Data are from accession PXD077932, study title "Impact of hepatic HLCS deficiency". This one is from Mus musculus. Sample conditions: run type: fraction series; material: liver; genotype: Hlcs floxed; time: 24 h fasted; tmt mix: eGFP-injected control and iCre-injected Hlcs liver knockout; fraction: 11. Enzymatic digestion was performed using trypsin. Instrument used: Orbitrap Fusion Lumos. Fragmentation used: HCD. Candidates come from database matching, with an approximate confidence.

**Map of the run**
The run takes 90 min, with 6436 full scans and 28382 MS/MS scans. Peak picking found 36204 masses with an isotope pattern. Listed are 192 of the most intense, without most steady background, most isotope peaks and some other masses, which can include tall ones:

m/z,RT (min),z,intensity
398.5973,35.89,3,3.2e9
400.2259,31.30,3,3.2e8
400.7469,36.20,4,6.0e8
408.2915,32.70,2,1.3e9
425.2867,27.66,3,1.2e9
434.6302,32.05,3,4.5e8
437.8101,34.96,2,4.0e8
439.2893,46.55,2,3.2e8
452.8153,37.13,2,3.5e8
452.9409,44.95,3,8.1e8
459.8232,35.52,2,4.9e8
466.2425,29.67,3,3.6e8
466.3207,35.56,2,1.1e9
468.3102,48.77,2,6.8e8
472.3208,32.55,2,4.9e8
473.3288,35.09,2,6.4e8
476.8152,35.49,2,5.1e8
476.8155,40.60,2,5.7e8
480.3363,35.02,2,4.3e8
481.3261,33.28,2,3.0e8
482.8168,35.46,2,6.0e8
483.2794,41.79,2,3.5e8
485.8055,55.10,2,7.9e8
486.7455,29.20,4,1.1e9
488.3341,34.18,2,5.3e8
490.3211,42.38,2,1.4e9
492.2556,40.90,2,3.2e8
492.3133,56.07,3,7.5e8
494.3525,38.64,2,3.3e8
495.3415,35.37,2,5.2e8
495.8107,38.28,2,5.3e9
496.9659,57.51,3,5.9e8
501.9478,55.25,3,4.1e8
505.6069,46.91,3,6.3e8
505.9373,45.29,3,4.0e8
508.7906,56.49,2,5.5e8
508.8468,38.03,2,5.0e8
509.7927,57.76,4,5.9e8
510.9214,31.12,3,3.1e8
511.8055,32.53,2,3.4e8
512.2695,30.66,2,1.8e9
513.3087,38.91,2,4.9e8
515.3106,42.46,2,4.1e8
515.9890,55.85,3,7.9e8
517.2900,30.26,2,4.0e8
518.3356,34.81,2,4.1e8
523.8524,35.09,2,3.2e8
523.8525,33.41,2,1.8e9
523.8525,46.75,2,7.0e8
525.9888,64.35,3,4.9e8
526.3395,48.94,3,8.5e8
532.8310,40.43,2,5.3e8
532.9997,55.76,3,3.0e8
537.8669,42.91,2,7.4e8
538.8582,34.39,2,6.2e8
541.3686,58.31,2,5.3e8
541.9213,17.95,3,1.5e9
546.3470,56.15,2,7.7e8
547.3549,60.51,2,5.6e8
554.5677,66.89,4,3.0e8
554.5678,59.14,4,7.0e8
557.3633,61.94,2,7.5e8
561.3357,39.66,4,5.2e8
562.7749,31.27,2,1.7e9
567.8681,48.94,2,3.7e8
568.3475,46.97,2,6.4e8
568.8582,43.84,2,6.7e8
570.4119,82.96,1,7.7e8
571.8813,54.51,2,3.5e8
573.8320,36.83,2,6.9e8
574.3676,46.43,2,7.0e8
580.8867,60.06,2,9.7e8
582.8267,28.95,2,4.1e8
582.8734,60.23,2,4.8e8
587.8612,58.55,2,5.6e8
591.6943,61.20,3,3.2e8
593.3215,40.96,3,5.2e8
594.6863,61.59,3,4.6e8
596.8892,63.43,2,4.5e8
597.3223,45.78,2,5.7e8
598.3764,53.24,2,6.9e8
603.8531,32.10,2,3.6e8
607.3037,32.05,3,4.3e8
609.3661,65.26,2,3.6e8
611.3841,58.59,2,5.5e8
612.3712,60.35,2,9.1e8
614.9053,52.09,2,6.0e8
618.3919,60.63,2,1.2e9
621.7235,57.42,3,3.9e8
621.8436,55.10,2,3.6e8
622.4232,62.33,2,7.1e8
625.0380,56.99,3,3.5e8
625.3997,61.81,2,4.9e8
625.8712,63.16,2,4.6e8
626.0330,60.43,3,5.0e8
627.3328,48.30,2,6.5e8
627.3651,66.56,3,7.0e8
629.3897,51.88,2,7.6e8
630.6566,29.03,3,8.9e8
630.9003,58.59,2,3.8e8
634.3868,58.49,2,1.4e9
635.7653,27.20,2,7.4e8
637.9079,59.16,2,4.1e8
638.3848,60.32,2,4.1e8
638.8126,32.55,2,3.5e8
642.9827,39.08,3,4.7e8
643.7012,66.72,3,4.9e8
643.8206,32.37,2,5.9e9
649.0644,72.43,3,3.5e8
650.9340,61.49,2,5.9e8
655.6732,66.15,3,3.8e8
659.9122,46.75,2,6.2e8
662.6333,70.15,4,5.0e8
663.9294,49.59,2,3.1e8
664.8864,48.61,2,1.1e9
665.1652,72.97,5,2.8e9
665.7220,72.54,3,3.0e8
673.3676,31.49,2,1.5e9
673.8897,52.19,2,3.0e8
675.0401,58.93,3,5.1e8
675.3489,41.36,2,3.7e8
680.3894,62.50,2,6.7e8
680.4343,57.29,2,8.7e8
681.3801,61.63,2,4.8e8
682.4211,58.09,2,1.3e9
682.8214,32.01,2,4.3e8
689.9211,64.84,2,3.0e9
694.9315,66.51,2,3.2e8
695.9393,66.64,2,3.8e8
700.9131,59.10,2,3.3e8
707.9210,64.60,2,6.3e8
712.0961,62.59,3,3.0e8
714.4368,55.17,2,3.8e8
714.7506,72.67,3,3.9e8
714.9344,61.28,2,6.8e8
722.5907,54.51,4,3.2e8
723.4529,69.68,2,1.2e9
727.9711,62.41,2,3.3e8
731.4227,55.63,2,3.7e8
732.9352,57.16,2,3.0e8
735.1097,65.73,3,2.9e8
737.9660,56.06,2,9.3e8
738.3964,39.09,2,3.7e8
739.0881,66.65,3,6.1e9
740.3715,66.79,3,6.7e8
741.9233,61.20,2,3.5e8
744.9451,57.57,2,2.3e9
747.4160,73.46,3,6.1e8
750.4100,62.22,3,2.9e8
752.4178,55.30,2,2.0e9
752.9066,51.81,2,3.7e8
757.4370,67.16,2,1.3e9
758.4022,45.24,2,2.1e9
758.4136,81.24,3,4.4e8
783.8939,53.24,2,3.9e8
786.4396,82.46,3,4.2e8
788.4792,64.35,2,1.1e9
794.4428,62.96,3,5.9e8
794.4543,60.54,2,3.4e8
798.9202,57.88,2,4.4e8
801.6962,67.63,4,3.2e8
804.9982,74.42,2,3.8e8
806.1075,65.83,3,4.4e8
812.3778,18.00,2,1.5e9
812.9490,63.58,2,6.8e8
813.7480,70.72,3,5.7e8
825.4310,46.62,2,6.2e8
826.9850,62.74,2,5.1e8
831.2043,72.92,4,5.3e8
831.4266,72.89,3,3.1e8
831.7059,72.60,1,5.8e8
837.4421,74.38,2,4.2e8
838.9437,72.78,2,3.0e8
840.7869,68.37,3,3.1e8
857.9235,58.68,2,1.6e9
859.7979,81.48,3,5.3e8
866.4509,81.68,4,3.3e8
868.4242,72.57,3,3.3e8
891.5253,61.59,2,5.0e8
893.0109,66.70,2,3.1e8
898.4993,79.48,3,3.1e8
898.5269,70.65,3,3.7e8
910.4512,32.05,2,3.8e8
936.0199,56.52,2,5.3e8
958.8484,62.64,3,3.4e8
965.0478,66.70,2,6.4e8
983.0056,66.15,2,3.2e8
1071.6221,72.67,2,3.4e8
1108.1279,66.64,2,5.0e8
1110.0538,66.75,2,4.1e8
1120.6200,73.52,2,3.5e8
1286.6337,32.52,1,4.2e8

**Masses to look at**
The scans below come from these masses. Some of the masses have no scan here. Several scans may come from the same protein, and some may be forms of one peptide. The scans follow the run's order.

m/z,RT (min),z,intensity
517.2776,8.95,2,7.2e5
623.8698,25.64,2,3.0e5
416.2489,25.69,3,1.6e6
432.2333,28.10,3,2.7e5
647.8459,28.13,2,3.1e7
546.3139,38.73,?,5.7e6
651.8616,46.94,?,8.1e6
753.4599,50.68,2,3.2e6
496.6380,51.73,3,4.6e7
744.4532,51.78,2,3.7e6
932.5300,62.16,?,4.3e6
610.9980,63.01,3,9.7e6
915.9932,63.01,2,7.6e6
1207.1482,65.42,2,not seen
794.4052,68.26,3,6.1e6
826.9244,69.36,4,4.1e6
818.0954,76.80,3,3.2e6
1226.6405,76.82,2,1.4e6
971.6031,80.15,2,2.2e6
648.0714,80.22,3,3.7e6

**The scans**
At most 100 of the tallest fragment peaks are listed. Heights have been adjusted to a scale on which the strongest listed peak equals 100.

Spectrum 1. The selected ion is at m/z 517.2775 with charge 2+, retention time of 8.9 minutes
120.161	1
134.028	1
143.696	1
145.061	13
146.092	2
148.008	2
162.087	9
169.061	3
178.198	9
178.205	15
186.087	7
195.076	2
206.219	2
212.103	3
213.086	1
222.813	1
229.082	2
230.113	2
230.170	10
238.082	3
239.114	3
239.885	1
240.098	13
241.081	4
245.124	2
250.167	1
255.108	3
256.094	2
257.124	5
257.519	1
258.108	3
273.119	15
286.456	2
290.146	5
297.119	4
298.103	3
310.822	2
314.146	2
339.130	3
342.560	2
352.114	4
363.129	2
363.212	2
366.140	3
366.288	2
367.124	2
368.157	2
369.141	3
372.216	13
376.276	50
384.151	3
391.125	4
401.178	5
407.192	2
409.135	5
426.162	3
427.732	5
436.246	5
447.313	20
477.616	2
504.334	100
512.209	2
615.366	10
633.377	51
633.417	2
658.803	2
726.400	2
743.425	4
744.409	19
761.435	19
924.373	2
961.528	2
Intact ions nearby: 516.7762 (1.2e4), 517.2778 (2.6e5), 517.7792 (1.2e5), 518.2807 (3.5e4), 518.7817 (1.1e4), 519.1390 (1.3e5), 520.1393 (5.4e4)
Peak assignments: 504.334 y3+ | 633.377 y4+ | 376.276 y1+ | 447.313 y2+ | 744.409 y5-NH3+ | 761.435 y5+ | 273.119 b3+ | 145.061 b2+ | 240.098 internal QE-H2O | 372.216 y5-H2O++ | 230.170 cleaved tag | 615.366 y4-H2O+ | 186.087 internal GQ | 436.246 y6-H2O++ | 257.124 internal QQ | 401.178 b4+ | 743.425 y5-H2O+ | 258.108 internal QE | 255.108 b3-H2O+ | 384.151 b4-NH3+ | 512.209 b5-H2O+ | 245.124 a3+ | 256.094 b3-NH3+ | 230.113 internal QE-CO | 314.146 internal GQQ
Proposed peptide: SGQQEGAK[TMT6plex] - high
Protein: Aldehyde dehydrogenase, mitochondrial (Aldh2, P47738)

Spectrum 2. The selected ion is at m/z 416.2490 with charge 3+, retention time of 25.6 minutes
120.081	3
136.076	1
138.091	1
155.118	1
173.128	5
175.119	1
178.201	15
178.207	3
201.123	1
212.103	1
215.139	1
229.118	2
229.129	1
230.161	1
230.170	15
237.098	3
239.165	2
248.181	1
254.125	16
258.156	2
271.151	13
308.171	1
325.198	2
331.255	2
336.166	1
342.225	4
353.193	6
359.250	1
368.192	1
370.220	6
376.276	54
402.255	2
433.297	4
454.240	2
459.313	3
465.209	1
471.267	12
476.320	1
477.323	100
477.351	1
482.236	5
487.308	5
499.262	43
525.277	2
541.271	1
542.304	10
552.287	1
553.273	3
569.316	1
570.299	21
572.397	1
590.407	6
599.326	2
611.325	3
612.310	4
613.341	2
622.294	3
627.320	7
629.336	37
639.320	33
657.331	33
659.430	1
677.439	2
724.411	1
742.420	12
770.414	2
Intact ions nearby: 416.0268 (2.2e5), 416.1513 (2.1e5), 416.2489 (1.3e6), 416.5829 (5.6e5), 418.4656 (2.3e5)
Peak assignments: 477.323 y2+ | 376.276 y1+ | 499.262 b4+ | 629.336 a6+ | 657.331 b6+ | 639.320 b6-H2O+ | 570.299 b5+ | 254.125 b2-NH3+ | 230.170 cleaved tag | 271.151 b2+ | 471.267 a4+ | 742.420 a7+ | 542.304 a5+ | 590.407 y3+ | 353.193 b3-NH3+ | 370.220 b3+ | 173.128 internal SI-CO | 482.236 b4-NH3+ | 342.225 a3+ | 553.273 b5-NH3+ | 459.313 y2-H2O+ | 229.118 internal VE | 770.414 b7+ | 239.165 y2++ | 677.439 y4+ | 359.250 y1-NH3+ | 572.397 y3-H2O+ | 201.123 internal SI | 230.161 y2-H2O++ | 659.430 y4-H2O+ | 215.139 internal IT | 552.287 b5-H2O+
Proposed peptide: NRVEASITK[TMT6plex] - high
Protein: Complement C4-B (C4b, P01029) (or a close relative)

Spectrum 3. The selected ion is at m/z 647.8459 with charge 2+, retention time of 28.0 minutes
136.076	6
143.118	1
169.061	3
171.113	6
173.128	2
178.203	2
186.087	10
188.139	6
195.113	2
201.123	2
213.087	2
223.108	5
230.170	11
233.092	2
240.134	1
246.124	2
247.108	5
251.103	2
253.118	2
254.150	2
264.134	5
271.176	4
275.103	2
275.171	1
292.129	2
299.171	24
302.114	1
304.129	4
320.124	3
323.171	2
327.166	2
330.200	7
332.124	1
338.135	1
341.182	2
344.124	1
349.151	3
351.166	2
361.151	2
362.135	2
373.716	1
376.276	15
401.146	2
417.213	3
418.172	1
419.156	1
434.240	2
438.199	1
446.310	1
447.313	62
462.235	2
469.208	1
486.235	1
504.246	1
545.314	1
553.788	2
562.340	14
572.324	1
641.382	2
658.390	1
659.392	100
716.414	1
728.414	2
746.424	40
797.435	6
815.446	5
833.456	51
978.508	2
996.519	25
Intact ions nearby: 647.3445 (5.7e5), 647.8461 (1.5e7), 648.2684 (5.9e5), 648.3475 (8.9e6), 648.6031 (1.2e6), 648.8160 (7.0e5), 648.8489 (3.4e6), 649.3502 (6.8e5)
Peak assignments: 659.392 y4+ | 447.313 y2+ | 833.456 y6+ | 746.424 y5+ | 996.519 y7+ | 299.171 b3+ | 376.276 y1+ | 562.340 y3+ | 230.170 cleaved tag | 186.087 internal GQ | 136.076 imm Y | 171.113 b2+ | 264.134 internal QY-CO | 223.108 internal YS-CO | 815.446 y6-H2O+ | 271.176 a3+ | 320.124 internal YSS-H2O | 349.151 internal GQY | 434.240 a4+ | 728.414 y5-H2O+ | 292.129 internal QY | 462.235 b4+ | 251.103 internal YS | 978.508 y7-H2O+ | 641.382 y4-H2O+ | 233.092 internal YS-H2O | 553.788 y8-H2O++ | 213.087 internal PD | 143.118 a2+ | 545.314 y3-NH3+ | 373.716 y5++ | 338.135 internal YSS
Proposed peptide: LGQYSSPDAK[TMT6plex] - high
Protein: Complement C4-B (C4b, P01029) (or a close relative)

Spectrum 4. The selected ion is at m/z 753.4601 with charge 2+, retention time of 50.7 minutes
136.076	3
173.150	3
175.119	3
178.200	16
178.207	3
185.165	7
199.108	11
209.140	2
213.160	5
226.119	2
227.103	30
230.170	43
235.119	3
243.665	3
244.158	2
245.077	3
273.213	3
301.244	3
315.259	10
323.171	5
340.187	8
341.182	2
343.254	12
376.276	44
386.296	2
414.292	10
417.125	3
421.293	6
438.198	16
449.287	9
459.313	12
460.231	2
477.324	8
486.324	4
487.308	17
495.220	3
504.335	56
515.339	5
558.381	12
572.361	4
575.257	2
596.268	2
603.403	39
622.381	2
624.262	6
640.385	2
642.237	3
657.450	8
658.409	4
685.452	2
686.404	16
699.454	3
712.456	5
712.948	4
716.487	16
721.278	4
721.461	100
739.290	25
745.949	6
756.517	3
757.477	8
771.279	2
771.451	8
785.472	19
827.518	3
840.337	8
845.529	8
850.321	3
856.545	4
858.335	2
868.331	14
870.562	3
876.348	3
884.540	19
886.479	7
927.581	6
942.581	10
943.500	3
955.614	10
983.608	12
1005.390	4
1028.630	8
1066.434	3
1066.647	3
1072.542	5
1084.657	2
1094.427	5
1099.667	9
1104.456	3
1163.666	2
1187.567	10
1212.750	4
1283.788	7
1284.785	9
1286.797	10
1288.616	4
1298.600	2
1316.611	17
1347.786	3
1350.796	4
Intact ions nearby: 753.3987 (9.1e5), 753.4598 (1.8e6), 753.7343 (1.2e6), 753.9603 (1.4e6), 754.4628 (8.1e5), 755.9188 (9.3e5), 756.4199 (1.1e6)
Peak assignments: 721.461 precursor-CH4SO++ | 376.276 y1+ | 230.170 cleaved tag | 884.540 b7+ | 785.472 b6+ | 686.404 b5+ | 343.254 b1+ | 558.381 y3-CH4SO+ | 983.608 b8+ | 459.313 y2-CH4SO+ | 315.259 a1+ | 955.614 a8+ | 414.292 b2+ | 1099.667 y9-CH4SO+ | 657.450 y4-CH4SO+ | 1028.630 y8-CH4SO+ | 757.477 a6+ | 927.581 y7-CH4SO+ | 515.339 b3+ | 856.545 a7+ | 572.361 b4+ | 658.409 a5+ | 756.517 y5-CH4SO+ | 1066.647 b9-CH4SO+ | 870.562 y6-CH4SO+ | 622.381 y3+ | 1163.666 y9+ | 386.296 a2+
Proposed peptide: [TMT6plex]-LATGNVVVM[Oxidation]K[TMT6plex] - high
Protein: Aldehyde dehydrogenase, mitochondrial (Aldh2, P47738)

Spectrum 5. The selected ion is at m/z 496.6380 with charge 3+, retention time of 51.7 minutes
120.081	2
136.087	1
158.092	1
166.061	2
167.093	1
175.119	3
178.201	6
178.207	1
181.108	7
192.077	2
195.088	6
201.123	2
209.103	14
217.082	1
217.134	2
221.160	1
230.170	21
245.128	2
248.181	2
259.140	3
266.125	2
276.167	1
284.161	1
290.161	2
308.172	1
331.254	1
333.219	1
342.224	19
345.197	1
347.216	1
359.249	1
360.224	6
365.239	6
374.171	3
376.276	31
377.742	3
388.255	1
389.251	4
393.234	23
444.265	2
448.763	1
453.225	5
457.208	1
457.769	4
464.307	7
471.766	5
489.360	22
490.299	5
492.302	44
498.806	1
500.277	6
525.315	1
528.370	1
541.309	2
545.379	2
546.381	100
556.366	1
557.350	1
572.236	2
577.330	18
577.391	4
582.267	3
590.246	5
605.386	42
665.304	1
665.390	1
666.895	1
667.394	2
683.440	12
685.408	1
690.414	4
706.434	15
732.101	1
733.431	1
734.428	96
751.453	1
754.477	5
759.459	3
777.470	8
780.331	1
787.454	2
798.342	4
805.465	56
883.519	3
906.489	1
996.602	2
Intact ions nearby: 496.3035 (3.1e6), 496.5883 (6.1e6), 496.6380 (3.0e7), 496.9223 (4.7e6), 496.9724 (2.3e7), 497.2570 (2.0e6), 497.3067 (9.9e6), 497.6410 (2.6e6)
Peak assignments: 546.381 y3+ | 734.428 b4+ | 805.465 b5+ | 492.302 b2+ | 605.386 b3+ | 376.276 y1+ | 393.234 b1+ | 489.360 y2+ | 230.170 cleaved tag | 342.224 y4++ | 706.434 a4+ | 209.103 internal AH | 683.440 y4+ | 777.470 a5+ | 464.307 a2+ | 181.108 internal AH-CO | 500.277 b7++ | 365.239 a1+ | 195.088 internal HG | 471.766 b6++ | 754.477 y5+ | 577.391 a3+ | 377.742 y5++ | 883.519 y6+ | 996.602 y7+ | 266.125 internal AHG | 787.454 b5-H2O+ | 308.172 internal HGL | 167.093 internal HG-CO | 528.370 y3-H2O+ | 498.806 y7++ | 359.249 y1-NH3+
Proposed peptide: [TMT6plex]-YVLEAHGLK[TMT6plex] - high
Protein: Histidine ammonia-lyase (Hal, P35492)

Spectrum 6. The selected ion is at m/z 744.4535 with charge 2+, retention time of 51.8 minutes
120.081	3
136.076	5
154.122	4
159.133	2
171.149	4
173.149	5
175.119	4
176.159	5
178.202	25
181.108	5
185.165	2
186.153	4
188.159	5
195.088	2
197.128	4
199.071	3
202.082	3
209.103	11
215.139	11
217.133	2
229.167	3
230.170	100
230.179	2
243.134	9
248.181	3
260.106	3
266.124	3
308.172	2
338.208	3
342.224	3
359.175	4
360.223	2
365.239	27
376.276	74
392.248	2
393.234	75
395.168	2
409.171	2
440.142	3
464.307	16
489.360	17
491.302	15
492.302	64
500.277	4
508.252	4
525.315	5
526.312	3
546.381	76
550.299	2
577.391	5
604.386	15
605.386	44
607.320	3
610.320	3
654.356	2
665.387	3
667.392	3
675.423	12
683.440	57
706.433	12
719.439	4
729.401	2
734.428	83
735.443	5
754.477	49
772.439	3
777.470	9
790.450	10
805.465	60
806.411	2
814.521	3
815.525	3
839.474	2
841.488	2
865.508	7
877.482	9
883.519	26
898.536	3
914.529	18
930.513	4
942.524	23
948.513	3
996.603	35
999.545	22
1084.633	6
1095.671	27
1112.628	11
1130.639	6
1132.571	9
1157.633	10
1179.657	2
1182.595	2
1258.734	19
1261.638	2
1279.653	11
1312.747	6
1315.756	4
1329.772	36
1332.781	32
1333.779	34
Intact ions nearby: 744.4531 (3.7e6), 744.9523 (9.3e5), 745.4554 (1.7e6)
The same neutral mass as scan 5, at another charge and at about the same time. Recurring here: scan 5's y1+, y2+, y3+, y4+, y4++, y5+, y6+ and y7+.
Peak assignments: 230.170 cleaved tag | 734.428 b4+ | 546.381 y3+ | 393.234 b1+ | 376.276 y1+ | 492.302 b2+ | 805.465 b5+ | 683.440 y4+ | 754.477 y5+ | 605.386 b3+ | 996.603 y7+ | 1095.671 y8+ | 365.239 a1+ | 883.519 y6+ | 942.524 b6+ | 999.545 b7+ | 914.529 a6+ | 489.360 y2+ | 464.307 a2+ | 706.433 a4+ | 215.139 internal LE-CO | 209.103 internal AH | 1112.628 b8+ | 777.470 a5+ | 243.134 internal LE | 865.508 y6-H2O+ | 1084.633 a8+ | 136.076 imm Y | 181.108 internal AH-CO | 735.443 precursor-H2O++ | 577.391 a3+ | 500.277 b7++ | 342.224 y4++ | 266.124 internal AHG | 195.088 internal HG | 308.172 internal HGL | 395.168 internal EAHG
Proposed peptide: [TMT6plex]-YVLEAHGLK[TMT6plex] - high
Protein: Histidine ammonia-lyase (Hal, P35492)

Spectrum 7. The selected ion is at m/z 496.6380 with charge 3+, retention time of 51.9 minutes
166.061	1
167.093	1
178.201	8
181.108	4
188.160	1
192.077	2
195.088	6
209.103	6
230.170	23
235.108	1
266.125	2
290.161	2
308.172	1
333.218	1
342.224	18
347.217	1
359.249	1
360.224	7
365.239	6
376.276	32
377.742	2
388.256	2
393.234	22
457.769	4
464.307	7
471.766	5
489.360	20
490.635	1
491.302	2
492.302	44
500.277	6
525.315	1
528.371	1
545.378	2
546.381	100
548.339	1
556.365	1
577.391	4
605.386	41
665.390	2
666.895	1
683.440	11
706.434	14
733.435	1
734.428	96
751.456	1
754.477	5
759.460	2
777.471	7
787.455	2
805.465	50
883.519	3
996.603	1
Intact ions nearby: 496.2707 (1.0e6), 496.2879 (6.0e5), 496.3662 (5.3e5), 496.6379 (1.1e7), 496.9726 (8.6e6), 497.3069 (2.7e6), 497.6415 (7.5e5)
The same precursor as scan 5 and at about the same time. Shared peaks include scan 5's y2+, y3+, y4+, y4++, y5+, y5++, y6+ and y7+.
Peak assignments: 546.381 y3+ | 734.428 b4+ | 805.465 b5+ | 492.302 b2+ | 605.386 b3+ | 376.276 y1+ | 230.170 cleaved tag | 393.234 b1+ | 489.360 y2+ | 342.224 y4++ | 706.434 a4+ | 683.440 y4+ | 464.307 a2+ | 777.471 a5+ | 209.103 internal AH | 500.277 b7++ | 365.239 a1+ | 195.088 internal HG | 471.766 b6++ | 754.477 y5+ | 181.108 internal AH-CO | 577.391 a3+ | 883.519 y6+ | 787.455 b5-H2O+ | 266.125 internal AHG | 377.742 y5++ | 167.093 internal HG-CO | 528.371 y3-H2O+ | 359.249 y1-NH3+ | 490.635 precursor-H2O+++ | 996.603 y7+ | 548.339 y8++ | 308.172 internal HGL
Proposed peptide: [TMT6plex]-YVLEAHGLK[TMT6plex] - high
Protein: Histidine ammonia-lyase (Hal, P35492)

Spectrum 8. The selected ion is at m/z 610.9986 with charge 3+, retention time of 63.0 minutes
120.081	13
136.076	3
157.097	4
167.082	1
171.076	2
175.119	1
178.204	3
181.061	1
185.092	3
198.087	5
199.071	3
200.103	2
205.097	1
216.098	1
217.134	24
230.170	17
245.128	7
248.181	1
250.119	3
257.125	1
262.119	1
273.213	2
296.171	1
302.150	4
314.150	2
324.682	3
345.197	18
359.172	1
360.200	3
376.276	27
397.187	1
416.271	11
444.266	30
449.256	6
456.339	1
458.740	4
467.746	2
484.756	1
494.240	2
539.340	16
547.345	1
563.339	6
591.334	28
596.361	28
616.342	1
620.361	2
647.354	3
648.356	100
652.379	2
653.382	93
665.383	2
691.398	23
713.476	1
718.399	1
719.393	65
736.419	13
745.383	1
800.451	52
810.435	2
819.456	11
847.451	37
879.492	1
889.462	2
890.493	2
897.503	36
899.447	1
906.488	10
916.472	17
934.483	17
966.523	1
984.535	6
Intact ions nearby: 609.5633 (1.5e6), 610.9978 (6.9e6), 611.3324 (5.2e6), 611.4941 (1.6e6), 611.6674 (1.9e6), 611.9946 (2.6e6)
Peak assignments: 648.356 b4+ | 653.382 y4+ | 719.393 b5+ | 800.451 y5+ | 847.451 b6+ | 897.503 y6+ | 444.266 b2+ | 596.361 y3+ | 591.334 b3+ | 376.276 y1+ | 217.134 internal PF-CO | 691.398 a5+ | 345.197 b1+ | 230.170 cleaved tag | 934.483 b7+ | 916.472 b7-H2O+ | 539.340 y2+ | 120.081 imm F | 819.456 a6+ | 416.271 a2+ | 906.488 a7+ | 245.128 internal PF | 449.256 y6++ | 984.535 y7+ | 563.339 a3+ | 198.087 internal QS-H2O | 302.150 internal PFG | 157.097 internal SP-CO | 136.076 imm Y | 185.092 internal SP | 620.361 a4+ | 200.103 internal AQ | 205.097 internal FG | 216.098 internal QS | 167.082 internal SP-H2O | 359.172 internal PFGG | 262.119 internal FGG | 257.125 internal GAQ | 966.523 y7-H2O+
Proposed peptide: [TMT6plex]-DVFGAQSPFGGYK[TMT6plex] - high
Protein: Aldehyde dehydrogenase, mitochondrial (Aldh2, P47738)

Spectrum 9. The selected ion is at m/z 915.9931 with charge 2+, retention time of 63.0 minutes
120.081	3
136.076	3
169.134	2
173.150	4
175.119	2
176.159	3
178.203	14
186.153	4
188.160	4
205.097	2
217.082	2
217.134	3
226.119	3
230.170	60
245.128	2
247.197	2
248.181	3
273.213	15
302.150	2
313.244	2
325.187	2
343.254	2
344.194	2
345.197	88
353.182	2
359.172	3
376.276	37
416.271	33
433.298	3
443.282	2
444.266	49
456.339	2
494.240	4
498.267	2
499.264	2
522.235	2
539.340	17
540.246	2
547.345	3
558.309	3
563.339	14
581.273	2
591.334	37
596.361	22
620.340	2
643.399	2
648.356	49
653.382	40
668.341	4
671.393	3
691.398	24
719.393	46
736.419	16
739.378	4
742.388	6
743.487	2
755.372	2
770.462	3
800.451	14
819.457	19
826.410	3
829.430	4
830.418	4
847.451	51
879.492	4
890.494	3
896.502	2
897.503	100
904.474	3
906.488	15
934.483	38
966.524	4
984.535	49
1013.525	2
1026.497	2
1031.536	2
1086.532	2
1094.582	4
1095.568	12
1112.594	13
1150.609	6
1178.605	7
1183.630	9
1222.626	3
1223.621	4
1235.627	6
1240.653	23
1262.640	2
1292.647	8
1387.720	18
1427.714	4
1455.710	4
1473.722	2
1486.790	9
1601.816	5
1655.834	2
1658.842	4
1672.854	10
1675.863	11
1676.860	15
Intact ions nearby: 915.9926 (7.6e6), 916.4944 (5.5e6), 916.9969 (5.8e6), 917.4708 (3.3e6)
The same neutral mass as scan 8, in a different charge state and at about the same time. The peaks in common include that scan's b7+, y1+, y2+, y3+, y4+, y5+, y6+ and y7+.
Peak assignments: 897.503 y6+ | 345.197 b1+ | 230.170 cleaved tag | 847.451 b6+ | 444.266 b2+ | 648.356 b4+ | 984.535 y7+ | 719.393 b5+ | 653.382 y4+ | 934.483 b7+ | 591.334 b3+ | 376.276 y1+ | 416.271 a2+ | 691.398 a5+ | 1240.653 y10+ | 596.361 y3+ | 819.457 a6+ | 1387.720 y11+ | 539.340 y2+ | 906.488 a7+ | 563.339 a3+ | 800.451 y5+ | 1112.594 y8+ | 1095.568 y8-NH3+ | 1183.630 y9+ | 1486.790 y12+ | 1292.647 b11+ | 1178.605 b9+ | 1150.609 a9+ | 1235.627 b10+ | 1455.710 b12+ | 1223.621 y10-NH3+ | 966.524 y7-H2O+ | 1427.714 a12+ | 830.418 b6-NH3+ | 1094.582 y8-H2O+ | 136.076 imm Y | 217.134 internal PF-CO | 359.172 internal PFGG | 120.081 imm F | 522.235 internal PFGGY | 302.150 internal PFG | 245.128 internal PF | 1031.536 b8+ | 1013.525 b8-H2O+ | 205.097 internal FG
Proposed peptide: [TMT6plex]-DVFGAQSPFGGYK[TMT6plex] - high
Protein: Aldehyde dehydrogenase, mitochondrial (Aldh2, P47738)

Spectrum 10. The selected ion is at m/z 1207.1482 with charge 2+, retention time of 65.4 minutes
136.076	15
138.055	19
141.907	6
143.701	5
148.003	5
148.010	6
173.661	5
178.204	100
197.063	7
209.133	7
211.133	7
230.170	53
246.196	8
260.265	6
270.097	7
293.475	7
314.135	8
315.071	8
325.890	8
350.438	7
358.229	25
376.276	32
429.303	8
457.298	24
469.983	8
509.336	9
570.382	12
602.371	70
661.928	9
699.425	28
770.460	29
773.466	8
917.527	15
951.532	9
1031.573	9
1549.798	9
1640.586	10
Peak assignments: 602.371 y3+ | 230.170 cleaved tag | 376.276 y1+ | 770.460 b5+ | 699.425 b4+ | 358.229 b1+ | 457.298 b2+ | 136.076 imm Y | 917.527 b6+ | 570.382 b3+ | 1031.573 b7+ | 951.532 y6+ | 1549.798 b12+ | 429.303 a2+
Proposed peptide: [TMT6plex]-QVIEAFNASC[Carbamidomethyl]LSYVPEK[TMT6plex] - high
Protein: Histidine ammonia-lyase (Hal, P35492)

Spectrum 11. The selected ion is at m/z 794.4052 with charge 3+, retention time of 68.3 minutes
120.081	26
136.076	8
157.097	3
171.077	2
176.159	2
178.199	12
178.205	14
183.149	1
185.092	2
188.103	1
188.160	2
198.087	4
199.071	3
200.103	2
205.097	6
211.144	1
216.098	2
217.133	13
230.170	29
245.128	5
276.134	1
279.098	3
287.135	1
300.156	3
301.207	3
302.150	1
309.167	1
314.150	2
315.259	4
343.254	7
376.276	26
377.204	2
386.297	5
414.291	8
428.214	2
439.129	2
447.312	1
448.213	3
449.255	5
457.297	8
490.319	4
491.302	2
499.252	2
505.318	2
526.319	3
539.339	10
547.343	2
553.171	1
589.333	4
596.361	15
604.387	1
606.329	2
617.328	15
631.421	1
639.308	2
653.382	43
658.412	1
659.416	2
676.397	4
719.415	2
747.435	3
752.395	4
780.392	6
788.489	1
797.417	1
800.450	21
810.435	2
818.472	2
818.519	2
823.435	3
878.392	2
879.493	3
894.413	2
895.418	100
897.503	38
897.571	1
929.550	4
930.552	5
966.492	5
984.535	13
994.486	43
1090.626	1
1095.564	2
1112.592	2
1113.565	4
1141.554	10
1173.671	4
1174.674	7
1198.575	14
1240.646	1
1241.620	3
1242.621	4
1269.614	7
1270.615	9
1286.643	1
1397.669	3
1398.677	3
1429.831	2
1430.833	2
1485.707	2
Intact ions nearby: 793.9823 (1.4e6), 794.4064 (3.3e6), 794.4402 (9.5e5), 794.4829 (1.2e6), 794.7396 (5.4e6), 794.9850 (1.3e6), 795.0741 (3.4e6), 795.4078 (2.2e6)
Against scan 8, this peptide measures about 550.22 Da heavier. Recurring here: that scan's y1+, y2+, y3+, y4+, y5+, y6+, y6++ and y7+. Moved by the same mass: that scan's b1+ to 895.418 (b5+ here), b2+ to 994.486 (b6+ here), b3+ to 1141.554 (b7+ here), b4+ to 1198.575 (b8+ here), b5+ to 1269.614 (b9+ here).
Peak assignments: 895.418 b5+ | 653.382 y4+ | 994.486 b6+ | 897.503 y6+ | 230.170 cleaved tag | 376.276 y1+ | 120.081 imm F | 800.450 y5+ | 617.328 b3+ | 596.361 y3+ | 1198.575 b8+ | 217.133 internal PF-CO | 984.535 y7+ | 1141.554 b7+ | 539.339 y2+ | 1270.615 b9+ isotope | 457.297 b2+ | 136.076 imm Y | 343.254 b1+ | 1269.614 b9+ | 780.392 b4+ | 205.097 internal FG | 449.255 y6++ | 245.128 internal PF | 966.492 a6+ | 315.259 a1+ | 589.333 a3+ | 198.087 internal QS-H2O | 1113.565 a7+ | 752.395 a4+ | 1242.621 a9+ isotope | 157.097 internal SP-CO | 1398.677 b10+ isotope | 1397.669 b10+ | 279.098 internal YD | 1241.620 a9+ | 1095.564 y8-NH3+ | 200.103 internal AQ | 439.129 internal C[Carbamidomethyl]YD | 878.392 b5-NH3+ | 216.098 internal QS | 185.092 internal SP | 1112.592 y8+ | 287.135 internal AQS | 302.150 internal PFG | 276.134 internal FGA | 553.171 internal NC[Carbamidomethyl]YD | 188.103 internal QS-CO | 1240.646 y10+
Proposed peptide: [TMT6plex]-INC[Carbamidomethyl]YDVFGAQSPFGGYK[TMT6plex] - high
Protein: Aldehyde dehydrogenase, mitochondrial (Aldh2, P47738)

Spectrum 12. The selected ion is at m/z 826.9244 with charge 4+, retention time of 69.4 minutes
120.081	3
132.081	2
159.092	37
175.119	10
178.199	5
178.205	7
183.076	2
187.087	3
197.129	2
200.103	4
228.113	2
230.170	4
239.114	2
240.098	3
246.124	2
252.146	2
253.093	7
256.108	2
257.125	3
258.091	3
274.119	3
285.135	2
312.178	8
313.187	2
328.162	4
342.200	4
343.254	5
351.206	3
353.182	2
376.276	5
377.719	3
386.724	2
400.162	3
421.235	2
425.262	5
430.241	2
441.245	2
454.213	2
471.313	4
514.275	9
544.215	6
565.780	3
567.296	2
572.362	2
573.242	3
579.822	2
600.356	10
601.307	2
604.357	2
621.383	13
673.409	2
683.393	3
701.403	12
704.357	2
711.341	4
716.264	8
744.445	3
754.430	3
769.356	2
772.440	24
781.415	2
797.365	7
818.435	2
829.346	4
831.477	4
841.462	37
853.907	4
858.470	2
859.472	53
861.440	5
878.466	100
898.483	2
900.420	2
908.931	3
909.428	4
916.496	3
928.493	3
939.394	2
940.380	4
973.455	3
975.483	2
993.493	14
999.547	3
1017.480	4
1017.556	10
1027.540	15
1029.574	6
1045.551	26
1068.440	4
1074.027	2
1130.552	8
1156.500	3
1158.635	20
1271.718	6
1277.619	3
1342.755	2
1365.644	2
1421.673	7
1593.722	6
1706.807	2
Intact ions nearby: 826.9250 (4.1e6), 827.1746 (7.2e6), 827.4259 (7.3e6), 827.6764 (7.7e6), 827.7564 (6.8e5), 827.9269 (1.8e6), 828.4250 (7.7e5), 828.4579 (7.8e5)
Peak assignments: 878.466 y7+ | 859.472 b6+ | 159.092 imm W | 841.462 b6-H2O+ | 1045.551 b7+ | 772.440 b5+ | 1158.635 b8+ | 1027.540 b7-H2O+ | 993.493 y8+ | 621.383 y5+ | 701.403 b4+ | 175.119 y1+ | 600.356 b3+ | 1017.556 a7+ | 1130.552 y9+ | 312.178 y2+ | 1421.673 y12+ | 253.093 internal HD | 797.365 y14++ | 1593.722 y14+ | 1271.718 b9+ | 861.440 y7-NH3+ | 343.254 b1+ | 425.262 y3+ | 471.313 b2+ | 853.907 y15++ | 711.341 y12++ | 1017.480 y18++ | 230.170 cleaved tag | 909.428 y16-NH3++ | 200.103 internal AQ | 831.477 a6+ | 328.162 internal AQQ | 683.393 b4-H2O+ | 257.125 internal QQ | 400.162 internal FHD | 1277.619 y10+ | 744.445 a5+ | 274.119 internal SW | 973.455 y17-NH3++ | 120.081 imm F | 754.430 b5-H2O+ | 565.780 y9++ | 258.091 internal PC[Carbamidomethyl] | 908.931 y16-H2O++ | 1074.027 y19++ | 604.357 y5-NH3+ | 1342.755 b10+ | 285.135 internal FH | 246.124 internal SW-CO | 781.415 y6+ | 441.245 internal LAQQ | 567.296 internal PC[Carbamidomethyl]PVI | 197.129 internal PV | 1706.807 y15+ | 673.409 a4+ | 704.357 internal PC[Carbamidomethyl]PVIH | 256.108 internal SW-H2O | 313.187 internal LAQ | 572.362 a3+ | 454.213 internal PC[Carbamidomethyl]PV | 975.483 y8-H2O+
Proposed peptide: [TMT6plex]-LQETASWLLAQQLGDGSFHDPC[Carbamidomethyl]PVIHR - high
Protein: Complement C4-B (C4b, P01029) (or a close relative)

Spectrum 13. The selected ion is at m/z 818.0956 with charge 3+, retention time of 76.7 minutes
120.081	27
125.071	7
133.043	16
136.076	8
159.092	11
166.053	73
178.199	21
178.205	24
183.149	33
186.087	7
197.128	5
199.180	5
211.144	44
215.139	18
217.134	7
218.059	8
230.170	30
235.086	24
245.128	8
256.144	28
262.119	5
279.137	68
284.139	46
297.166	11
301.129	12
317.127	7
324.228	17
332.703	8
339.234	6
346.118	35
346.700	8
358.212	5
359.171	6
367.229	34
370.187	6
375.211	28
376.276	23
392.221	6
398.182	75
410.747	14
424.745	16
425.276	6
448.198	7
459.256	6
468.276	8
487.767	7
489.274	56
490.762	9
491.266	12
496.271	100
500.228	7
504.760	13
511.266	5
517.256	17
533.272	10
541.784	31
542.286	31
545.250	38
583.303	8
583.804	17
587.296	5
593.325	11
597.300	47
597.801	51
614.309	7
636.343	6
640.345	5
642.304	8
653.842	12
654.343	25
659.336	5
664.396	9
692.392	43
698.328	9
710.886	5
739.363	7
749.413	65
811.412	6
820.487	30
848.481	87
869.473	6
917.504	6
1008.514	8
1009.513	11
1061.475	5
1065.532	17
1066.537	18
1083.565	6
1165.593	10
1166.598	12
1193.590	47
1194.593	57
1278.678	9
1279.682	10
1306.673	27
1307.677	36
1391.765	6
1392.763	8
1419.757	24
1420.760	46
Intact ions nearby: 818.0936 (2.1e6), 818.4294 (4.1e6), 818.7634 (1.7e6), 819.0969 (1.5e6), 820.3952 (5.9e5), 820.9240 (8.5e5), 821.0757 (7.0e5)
Peak assignments: 496.271 b2+ | 848.481 b6+ | 398.182 internal PWN | 166.053 y1+ | 279.137 y2+ | 749.413 b5+ | 1194.593 b9+ isotope | 489.274 y4+ | 597.801 b9++ isotope | 1193.590 b9+ | 597.300 b9++ | 284.139 internal PW | 211.144 internal IP | 692.392 b4+ | 545.250 internal PWNF | 1307.677 b10+ isotope | 346.118 internal C[Carbamidomethyl]GQ | 367.229 b1+ | 183.149 internal IP-CO | 820.487 a6+ | 230.170 cleaved tag | 375.211 b5++ | 256.144 internal PW-CO | 120.081 imm F | 1306.673 b10+ | 1419.757 b11+ | 1066.537 b8+ isotope | 215.139 y2-CH4SO+ | 324.228 internal IIP | 1065.532 b8+ | 424.745 b6++ | 133.043 imm C(cam) | 504.760 b7++ | 653.842 b10++ | 301.129 internal WN | 1166.598 a9+ isotope | 297.166 b3++ | 159.092 imm W | 593.325 b3+ | 1165.593 a9+ | 533.272 b8++ | 1279.682 a10+ isotope | 664.396 a4+ | 1278.678 a10+ | 1008.514 b7+ | 468.276 a2+ | 218.059 internal C[Carbamidomethyl]G | 1392.763 a11+ isotope | 346.700 b4++ | 642.304 internal PWNFP | 245.128 internal FP | 186.087 internal GQ | 317.127 internal GVC[Carbamidomethyl] | 217.134 internal FP-CO | 448.198 internal WNF | 425.276 y4-CH4SO+ | 339.234 a1+ | 392.221 y3+ | 636.343 y5+ | 359.171 internal NFP | 1391.765 a11+ | 358.212 internal FPL | 197.128 internal PV | 262.119 internal NF | 511.266 internal IPWN
Proposed peptide: [TMT6plex]-HEPVGVC[Carbamidomethyl]GQIIPWNFPLLM[Oxidation] - high
Protein: Aldehyde dehydrogenase, mitochondrial (Aldh2, P47738)

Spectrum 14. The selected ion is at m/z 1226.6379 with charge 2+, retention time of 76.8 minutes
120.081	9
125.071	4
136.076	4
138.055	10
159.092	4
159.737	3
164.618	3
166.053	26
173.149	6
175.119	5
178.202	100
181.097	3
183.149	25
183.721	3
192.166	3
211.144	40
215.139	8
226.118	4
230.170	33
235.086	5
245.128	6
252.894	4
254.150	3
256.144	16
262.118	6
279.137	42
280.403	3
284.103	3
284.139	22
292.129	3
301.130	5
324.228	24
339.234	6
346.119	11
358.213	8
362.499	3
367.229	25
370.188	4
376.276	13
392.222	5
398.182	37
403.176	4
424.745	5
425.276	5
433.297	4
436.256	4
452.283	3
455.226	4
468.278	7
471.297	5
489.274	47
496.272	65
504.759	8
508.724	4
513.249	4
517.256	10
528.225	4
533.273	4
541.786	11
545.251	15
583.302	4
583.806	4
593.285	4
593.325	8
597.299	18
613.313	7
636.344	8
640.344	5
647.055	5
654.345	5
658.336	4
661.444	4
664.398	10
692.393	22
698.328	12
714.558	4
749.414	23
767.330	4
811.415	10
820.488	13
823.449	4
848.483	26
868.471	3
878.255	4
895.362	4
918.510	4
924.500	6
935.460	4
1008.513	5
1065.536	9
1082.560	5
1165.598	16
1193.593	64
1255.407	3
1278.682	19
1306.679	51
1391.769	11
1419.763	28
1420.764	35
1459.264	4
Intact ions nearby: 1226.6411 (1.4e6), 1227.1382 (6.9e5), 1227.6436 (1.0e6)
The same neutral mass as scan 13, in a different charge state and at about the same time. Shared peaks include that scan's b9++, b10+, b11+, y1+, y2+, y3+, y4+ and y5+.
Peak assignments: 496.272 b2+ | 1193.593 b9+ | 1306.679 b10+ | 489.274 y4+ | 279.137 y2+ | 211.144 internal IP | 398.182 internal PWN | 1420.764 b11+ isotope | 230.170 cleaved tag | 1419.763 b11+ | 848.483 b6+ | 166.053 y1+ | 183.149 internal IP-CO | 367.229 b1+ | 324.228 internal IIP | 749.414 b5+ | 284.139 internal PW | 692.393 b4+ | 1278.682 a10+ | 597.299 b9++ | 256.144 internal PW-CO | 1165.598 a9+ | 545.251 internal PWNF | 820.488 a6+ | 346.119 internal C[Carbamidomethyl]GQ | 1391.769 a11+ | 664.398 a4+ | 1065.536 b8+ | 120.081 imm F | 593.325 b3+ | 636.344 y5+ | 358.213 internal FPL | 215.139 y2-CH4SO+ | 468.278 a2+ | 339.234 a1+ | 262.118 internal NF | 245.128 internal FP | 392.222 y3+ | 425.276 y4-CH4SO+ | 1008.513 b7+ | 301.130 internal WN | 471.297 internal FPLL | 513.249 internal PVGVC[Carbamidomethyl] | 159.092 imm W | 254.150 internal PVG
Proposed peptide: [TMT6plex]-HEPVGVC[Carbamidomethyl]GQIIPWNFPLLM[Oxidation] - high
Protein: Aldehyde dehydrogenase, mitochondrial (Aldh2, P47738)

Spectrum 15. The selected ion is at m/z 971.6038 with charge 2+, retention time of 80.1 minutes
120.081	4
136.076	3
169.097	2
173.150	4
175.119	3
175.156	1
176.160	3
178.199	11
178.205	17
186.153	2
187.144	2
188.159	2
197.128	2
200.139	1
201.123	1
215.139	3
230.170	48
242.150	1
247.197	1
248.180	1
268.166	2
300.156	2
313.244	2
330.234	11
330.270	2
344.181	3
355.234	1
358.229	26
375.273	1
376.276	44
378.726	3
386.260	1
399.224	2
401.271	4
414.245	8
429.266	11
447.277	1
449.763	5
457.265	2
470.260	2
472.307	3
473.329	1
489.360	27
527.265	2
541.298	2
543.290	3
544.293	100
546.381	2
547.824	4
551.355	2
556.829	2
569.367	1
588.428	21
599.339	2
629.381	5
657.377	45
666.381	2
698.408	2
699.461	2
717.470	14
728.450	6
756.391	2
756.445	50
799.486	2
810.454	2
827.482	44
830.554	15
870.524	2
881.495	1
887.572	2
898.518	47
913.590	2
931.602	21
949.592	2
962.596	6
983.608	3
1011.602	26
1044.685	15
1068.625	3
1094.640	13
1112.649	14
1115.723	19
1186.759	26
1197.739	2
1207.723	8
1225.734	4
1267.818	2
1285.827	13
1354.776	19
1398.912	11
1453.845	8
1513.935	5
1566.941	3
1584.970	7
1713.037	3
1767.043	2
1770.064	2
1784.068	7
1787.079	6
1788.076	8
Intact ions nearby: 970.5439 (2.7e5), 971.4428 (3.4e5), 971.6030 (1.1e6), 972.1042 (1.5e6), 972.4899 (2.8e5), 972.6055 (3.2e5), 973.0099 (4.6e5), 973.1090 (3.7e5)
Peak assignments: 544.293 b3+ | 756.445 b5+ | 230.170 cleaved tag | 898.518 b7+ | 657.377 b4+ | 376.276 y1+ | 827.482 b6+ | 489.360 y2+ | 1186.759 y9+ | 358.229 b1+ | 1011.602 b8+ | 588.428 y3+ | 931.602 y6+ | 1354.776 b11+ | 1115.723 y8+ | 1044.685 y7+ | 830.554 y5+ | 1112.649 b9+ | 717.470 y4+ | 1285.827 y10+ | 1094.640 b9-H2O+ | 429.266 b2+ | 1398.912 y11+ | 330.234 a1+ | 1207.723 b10-H2O+ | 1453.845 b12+ | 1584.970 y13+ | 962.596 precursor-H2O++ | 728.450 a5+ | 629.381 a4+ | 1513.935 y12+ | 401.271 a2+ | 1225.734 b10+ | 983.608 a8+ | 215.139 internal LT | 344.181 internal TLE | 1566.941 b13+ | 187.144 internal LT-CO | 799.486 a6+ | 699.461 y4-H2O+ | 913.590 y6-H2O+ | 197.128 internal LT-H2O | 399.224 internal ADIV | 527.265 b3-NH3+ | 1267.818 y10-H2O+ | 457.265 internal LTLE | 810.454 b6-NH3+ | 870.524 a7+ | 1197.739 a10+ | 300.156 internal ADI | 242.150 internal VAA | 881.495 b7-NH3+ | 355.234 internal IVAA
Proposed peptide: [TMT6plex]-QADIVAALTLEVLK[TMT6plex] - high
Protein: Histidine ammonia-lyase (Hal, P35492)

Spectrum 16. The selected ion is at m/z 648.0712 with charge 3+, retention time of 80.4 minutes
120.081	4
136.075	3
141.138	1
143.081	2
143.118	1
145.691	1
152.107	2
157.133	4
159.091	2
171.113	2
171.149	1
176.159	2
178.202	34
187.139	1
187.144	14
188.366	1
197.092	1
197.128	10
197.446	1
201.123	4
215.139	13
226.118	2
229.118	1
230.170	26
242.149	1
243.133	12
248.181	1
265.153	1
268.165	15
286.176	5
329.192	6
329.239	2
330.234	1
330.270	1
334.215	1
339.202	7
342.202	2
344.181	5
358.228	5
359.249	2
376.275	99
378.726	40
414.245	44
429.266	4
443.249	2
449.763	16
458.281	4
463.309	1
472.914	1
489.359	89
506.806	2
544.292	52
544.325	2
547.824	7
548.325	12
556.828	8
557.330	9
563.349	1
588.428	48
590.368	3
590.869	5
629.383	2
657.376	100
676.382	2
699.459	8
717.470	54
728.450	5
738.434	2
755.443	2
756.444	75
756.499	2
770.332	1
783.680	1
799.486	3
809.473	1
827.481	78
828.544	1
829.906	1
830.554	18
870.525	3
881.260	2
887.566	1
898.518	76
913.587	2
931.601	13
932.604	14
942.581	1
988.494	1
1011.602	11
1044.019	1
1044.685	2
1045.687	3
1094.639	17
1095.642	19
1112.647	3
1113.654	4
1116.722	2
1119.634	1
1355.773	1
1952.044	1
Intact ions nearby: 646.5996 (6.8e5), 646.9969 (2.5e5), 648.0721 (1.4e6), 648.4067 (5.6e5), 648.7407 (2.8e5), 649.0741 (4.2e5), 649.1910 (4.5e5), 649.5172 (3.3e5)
Same neutral mass as scan 15, in a different charge state and at about the same time. Shared peaks include scan 15's b9+, y1+, y2+, y3+, y4+, y5+, y6+ and y7+.
Peak assignments: 657.376 b4+ | 376.275 y1+ | 489.359 y2+ | 827.481 b6+ | 898.518 b7+ | 756.444 b5+ | 717.470 y4+ | 544.292 b3+ | 588.428 y3+ | 230.170 cleaved tag | 1095.642 b9-H2O+ isotope | 830.554 y5+ | 1094.639 b9-H2O+ | 268.165 internal ALT-H2O | 932.604 y6+ isotope | 187.144 internal LT-CO | 215.139 internal LT | 931.601 y6+ | 243.133 internal LE | 1011.602 b8+ | 197.128 internal LT-H2O | 699.459 y4-H2O+ | 728.450 a5+ | 358.228 b1+ | 344.181 internal TLE | 286.176 internal ALT | 201.123 internal DI-CO | 1113.654 b9+ isotope | 429.266 b2+ | 1112.647 b9+ | 799.486 a6+ | 870.525 a7+ | 1045.687 y7+ isotope | 1044.685 y7+ | 629.383 a4+ | 171.113 internal VA | 443.249 internal TLEV | 342.202 internal LEV | 913.587 y6-H2O+ | 359.249 y1-NH3+ | 738.434 b5-H2O+ | 143.081 internal AA | 242.149 internal VAA | 809.473 b6-H2O+ | 229.118 internal DI | 330.234 a1+ | 143.118 internal VA-CO
Proposed peptide: [TMT6plex]-QADIVAALTLEVLK[TMT6plex] - high
Protein: Histidine ammonia-lyase (Hal, P35492)

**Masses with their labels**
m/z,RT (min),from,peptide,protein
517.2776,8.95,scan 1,SGQQEGAK[TMT6plex],Aldh2
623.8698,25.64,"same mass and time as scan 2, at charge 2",NRVEASITK[TMT6plex],C4b (or a close relative)
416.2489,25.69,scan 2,NRVEASITK[TMT6plex],C4b (or a close relative)
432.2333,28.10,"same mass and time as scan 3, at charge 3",LGQYSSPDAK[TMT6plex],C4b (or a close relative)
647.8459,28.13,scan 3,LGQYSSPDAK[TMT6plex],C4b (or a close relative)
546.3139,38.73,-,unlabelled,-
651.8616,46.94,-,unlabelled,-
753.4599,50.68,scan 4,[TMT6plex]-LATGNVVVM[Oxidation]K[TMT6plex],Aldh2
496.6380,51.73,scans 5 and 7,[TMT6plex]-YVLEAHGLK[TMT6plex],Hal
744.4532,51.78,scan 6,[TMT6plex]-YVLEAHGLK[TMT6plex],Hal
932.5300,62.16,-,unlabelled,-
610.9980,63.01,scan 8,[TMT6plex]-DVFGAQSPFGGYK[TMT6plex],Aldh2
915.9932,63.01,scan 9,[TMT6plex]-DVFGAQSPFGGYK[TMT6plex],Aldh2
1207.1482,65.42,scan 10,[TMT6plex]-QVIEAFNASC[Carbamidomethyl]LSYVPEK[TMT6plex],Hal
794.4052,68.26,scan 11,[TMT6plex]-INC[Carbamidomethyl]YDVFGAQSPFGGYK[TMT6plex],Aldh2
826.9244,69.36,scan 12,[TMT6plex]-LQETASWLLAQQLGDGSFHDPC[Carbamidomethyl]PVIHR,C4b (or a close relative)
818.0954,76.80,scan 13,[TMT6plex]-HEPVGVC[Carbamidomethyl]GQIIPWNFPLLM[Oxidation],Aldh2
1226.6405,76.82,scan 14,[TMT6plex]-HEPVGVC[Carbamidomethyl]GQIIPWNFPLLM[Oxidation],Aldh2
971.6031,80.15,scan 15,[TMT6plex]-QADIVAALTLEVLK[TMT6plex],Hal
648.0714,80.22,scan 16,[TMT6plex]-QADIVAALTLEVLK[TMT6plex],Hal

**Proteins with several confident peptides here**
- Scans 1, 4, 8, 9, 11, 13 and 14: 5 peptides of Aldehyde dehydrogenase, mitochondrial (Aldh2, P47738). These scans cover residues 175-193, 202-211, 378-385 and 472-488 of its 519 residues.
- Scans 2, 3 and 12: 3 peptides of Complement C4-B (C4b, P01029). These scans cover residues 689-698, 1096-1122 and 1162-1170 of its 1738 residues. Each could also come from a close relative.
- Scans 5, 6, 7, 10, 15 and 16: 3 peptides of Histidine ammonia-lyase (Hal, P35492). These scans cover residues 232-248, 285-293 and 329-342 of its 657 residues.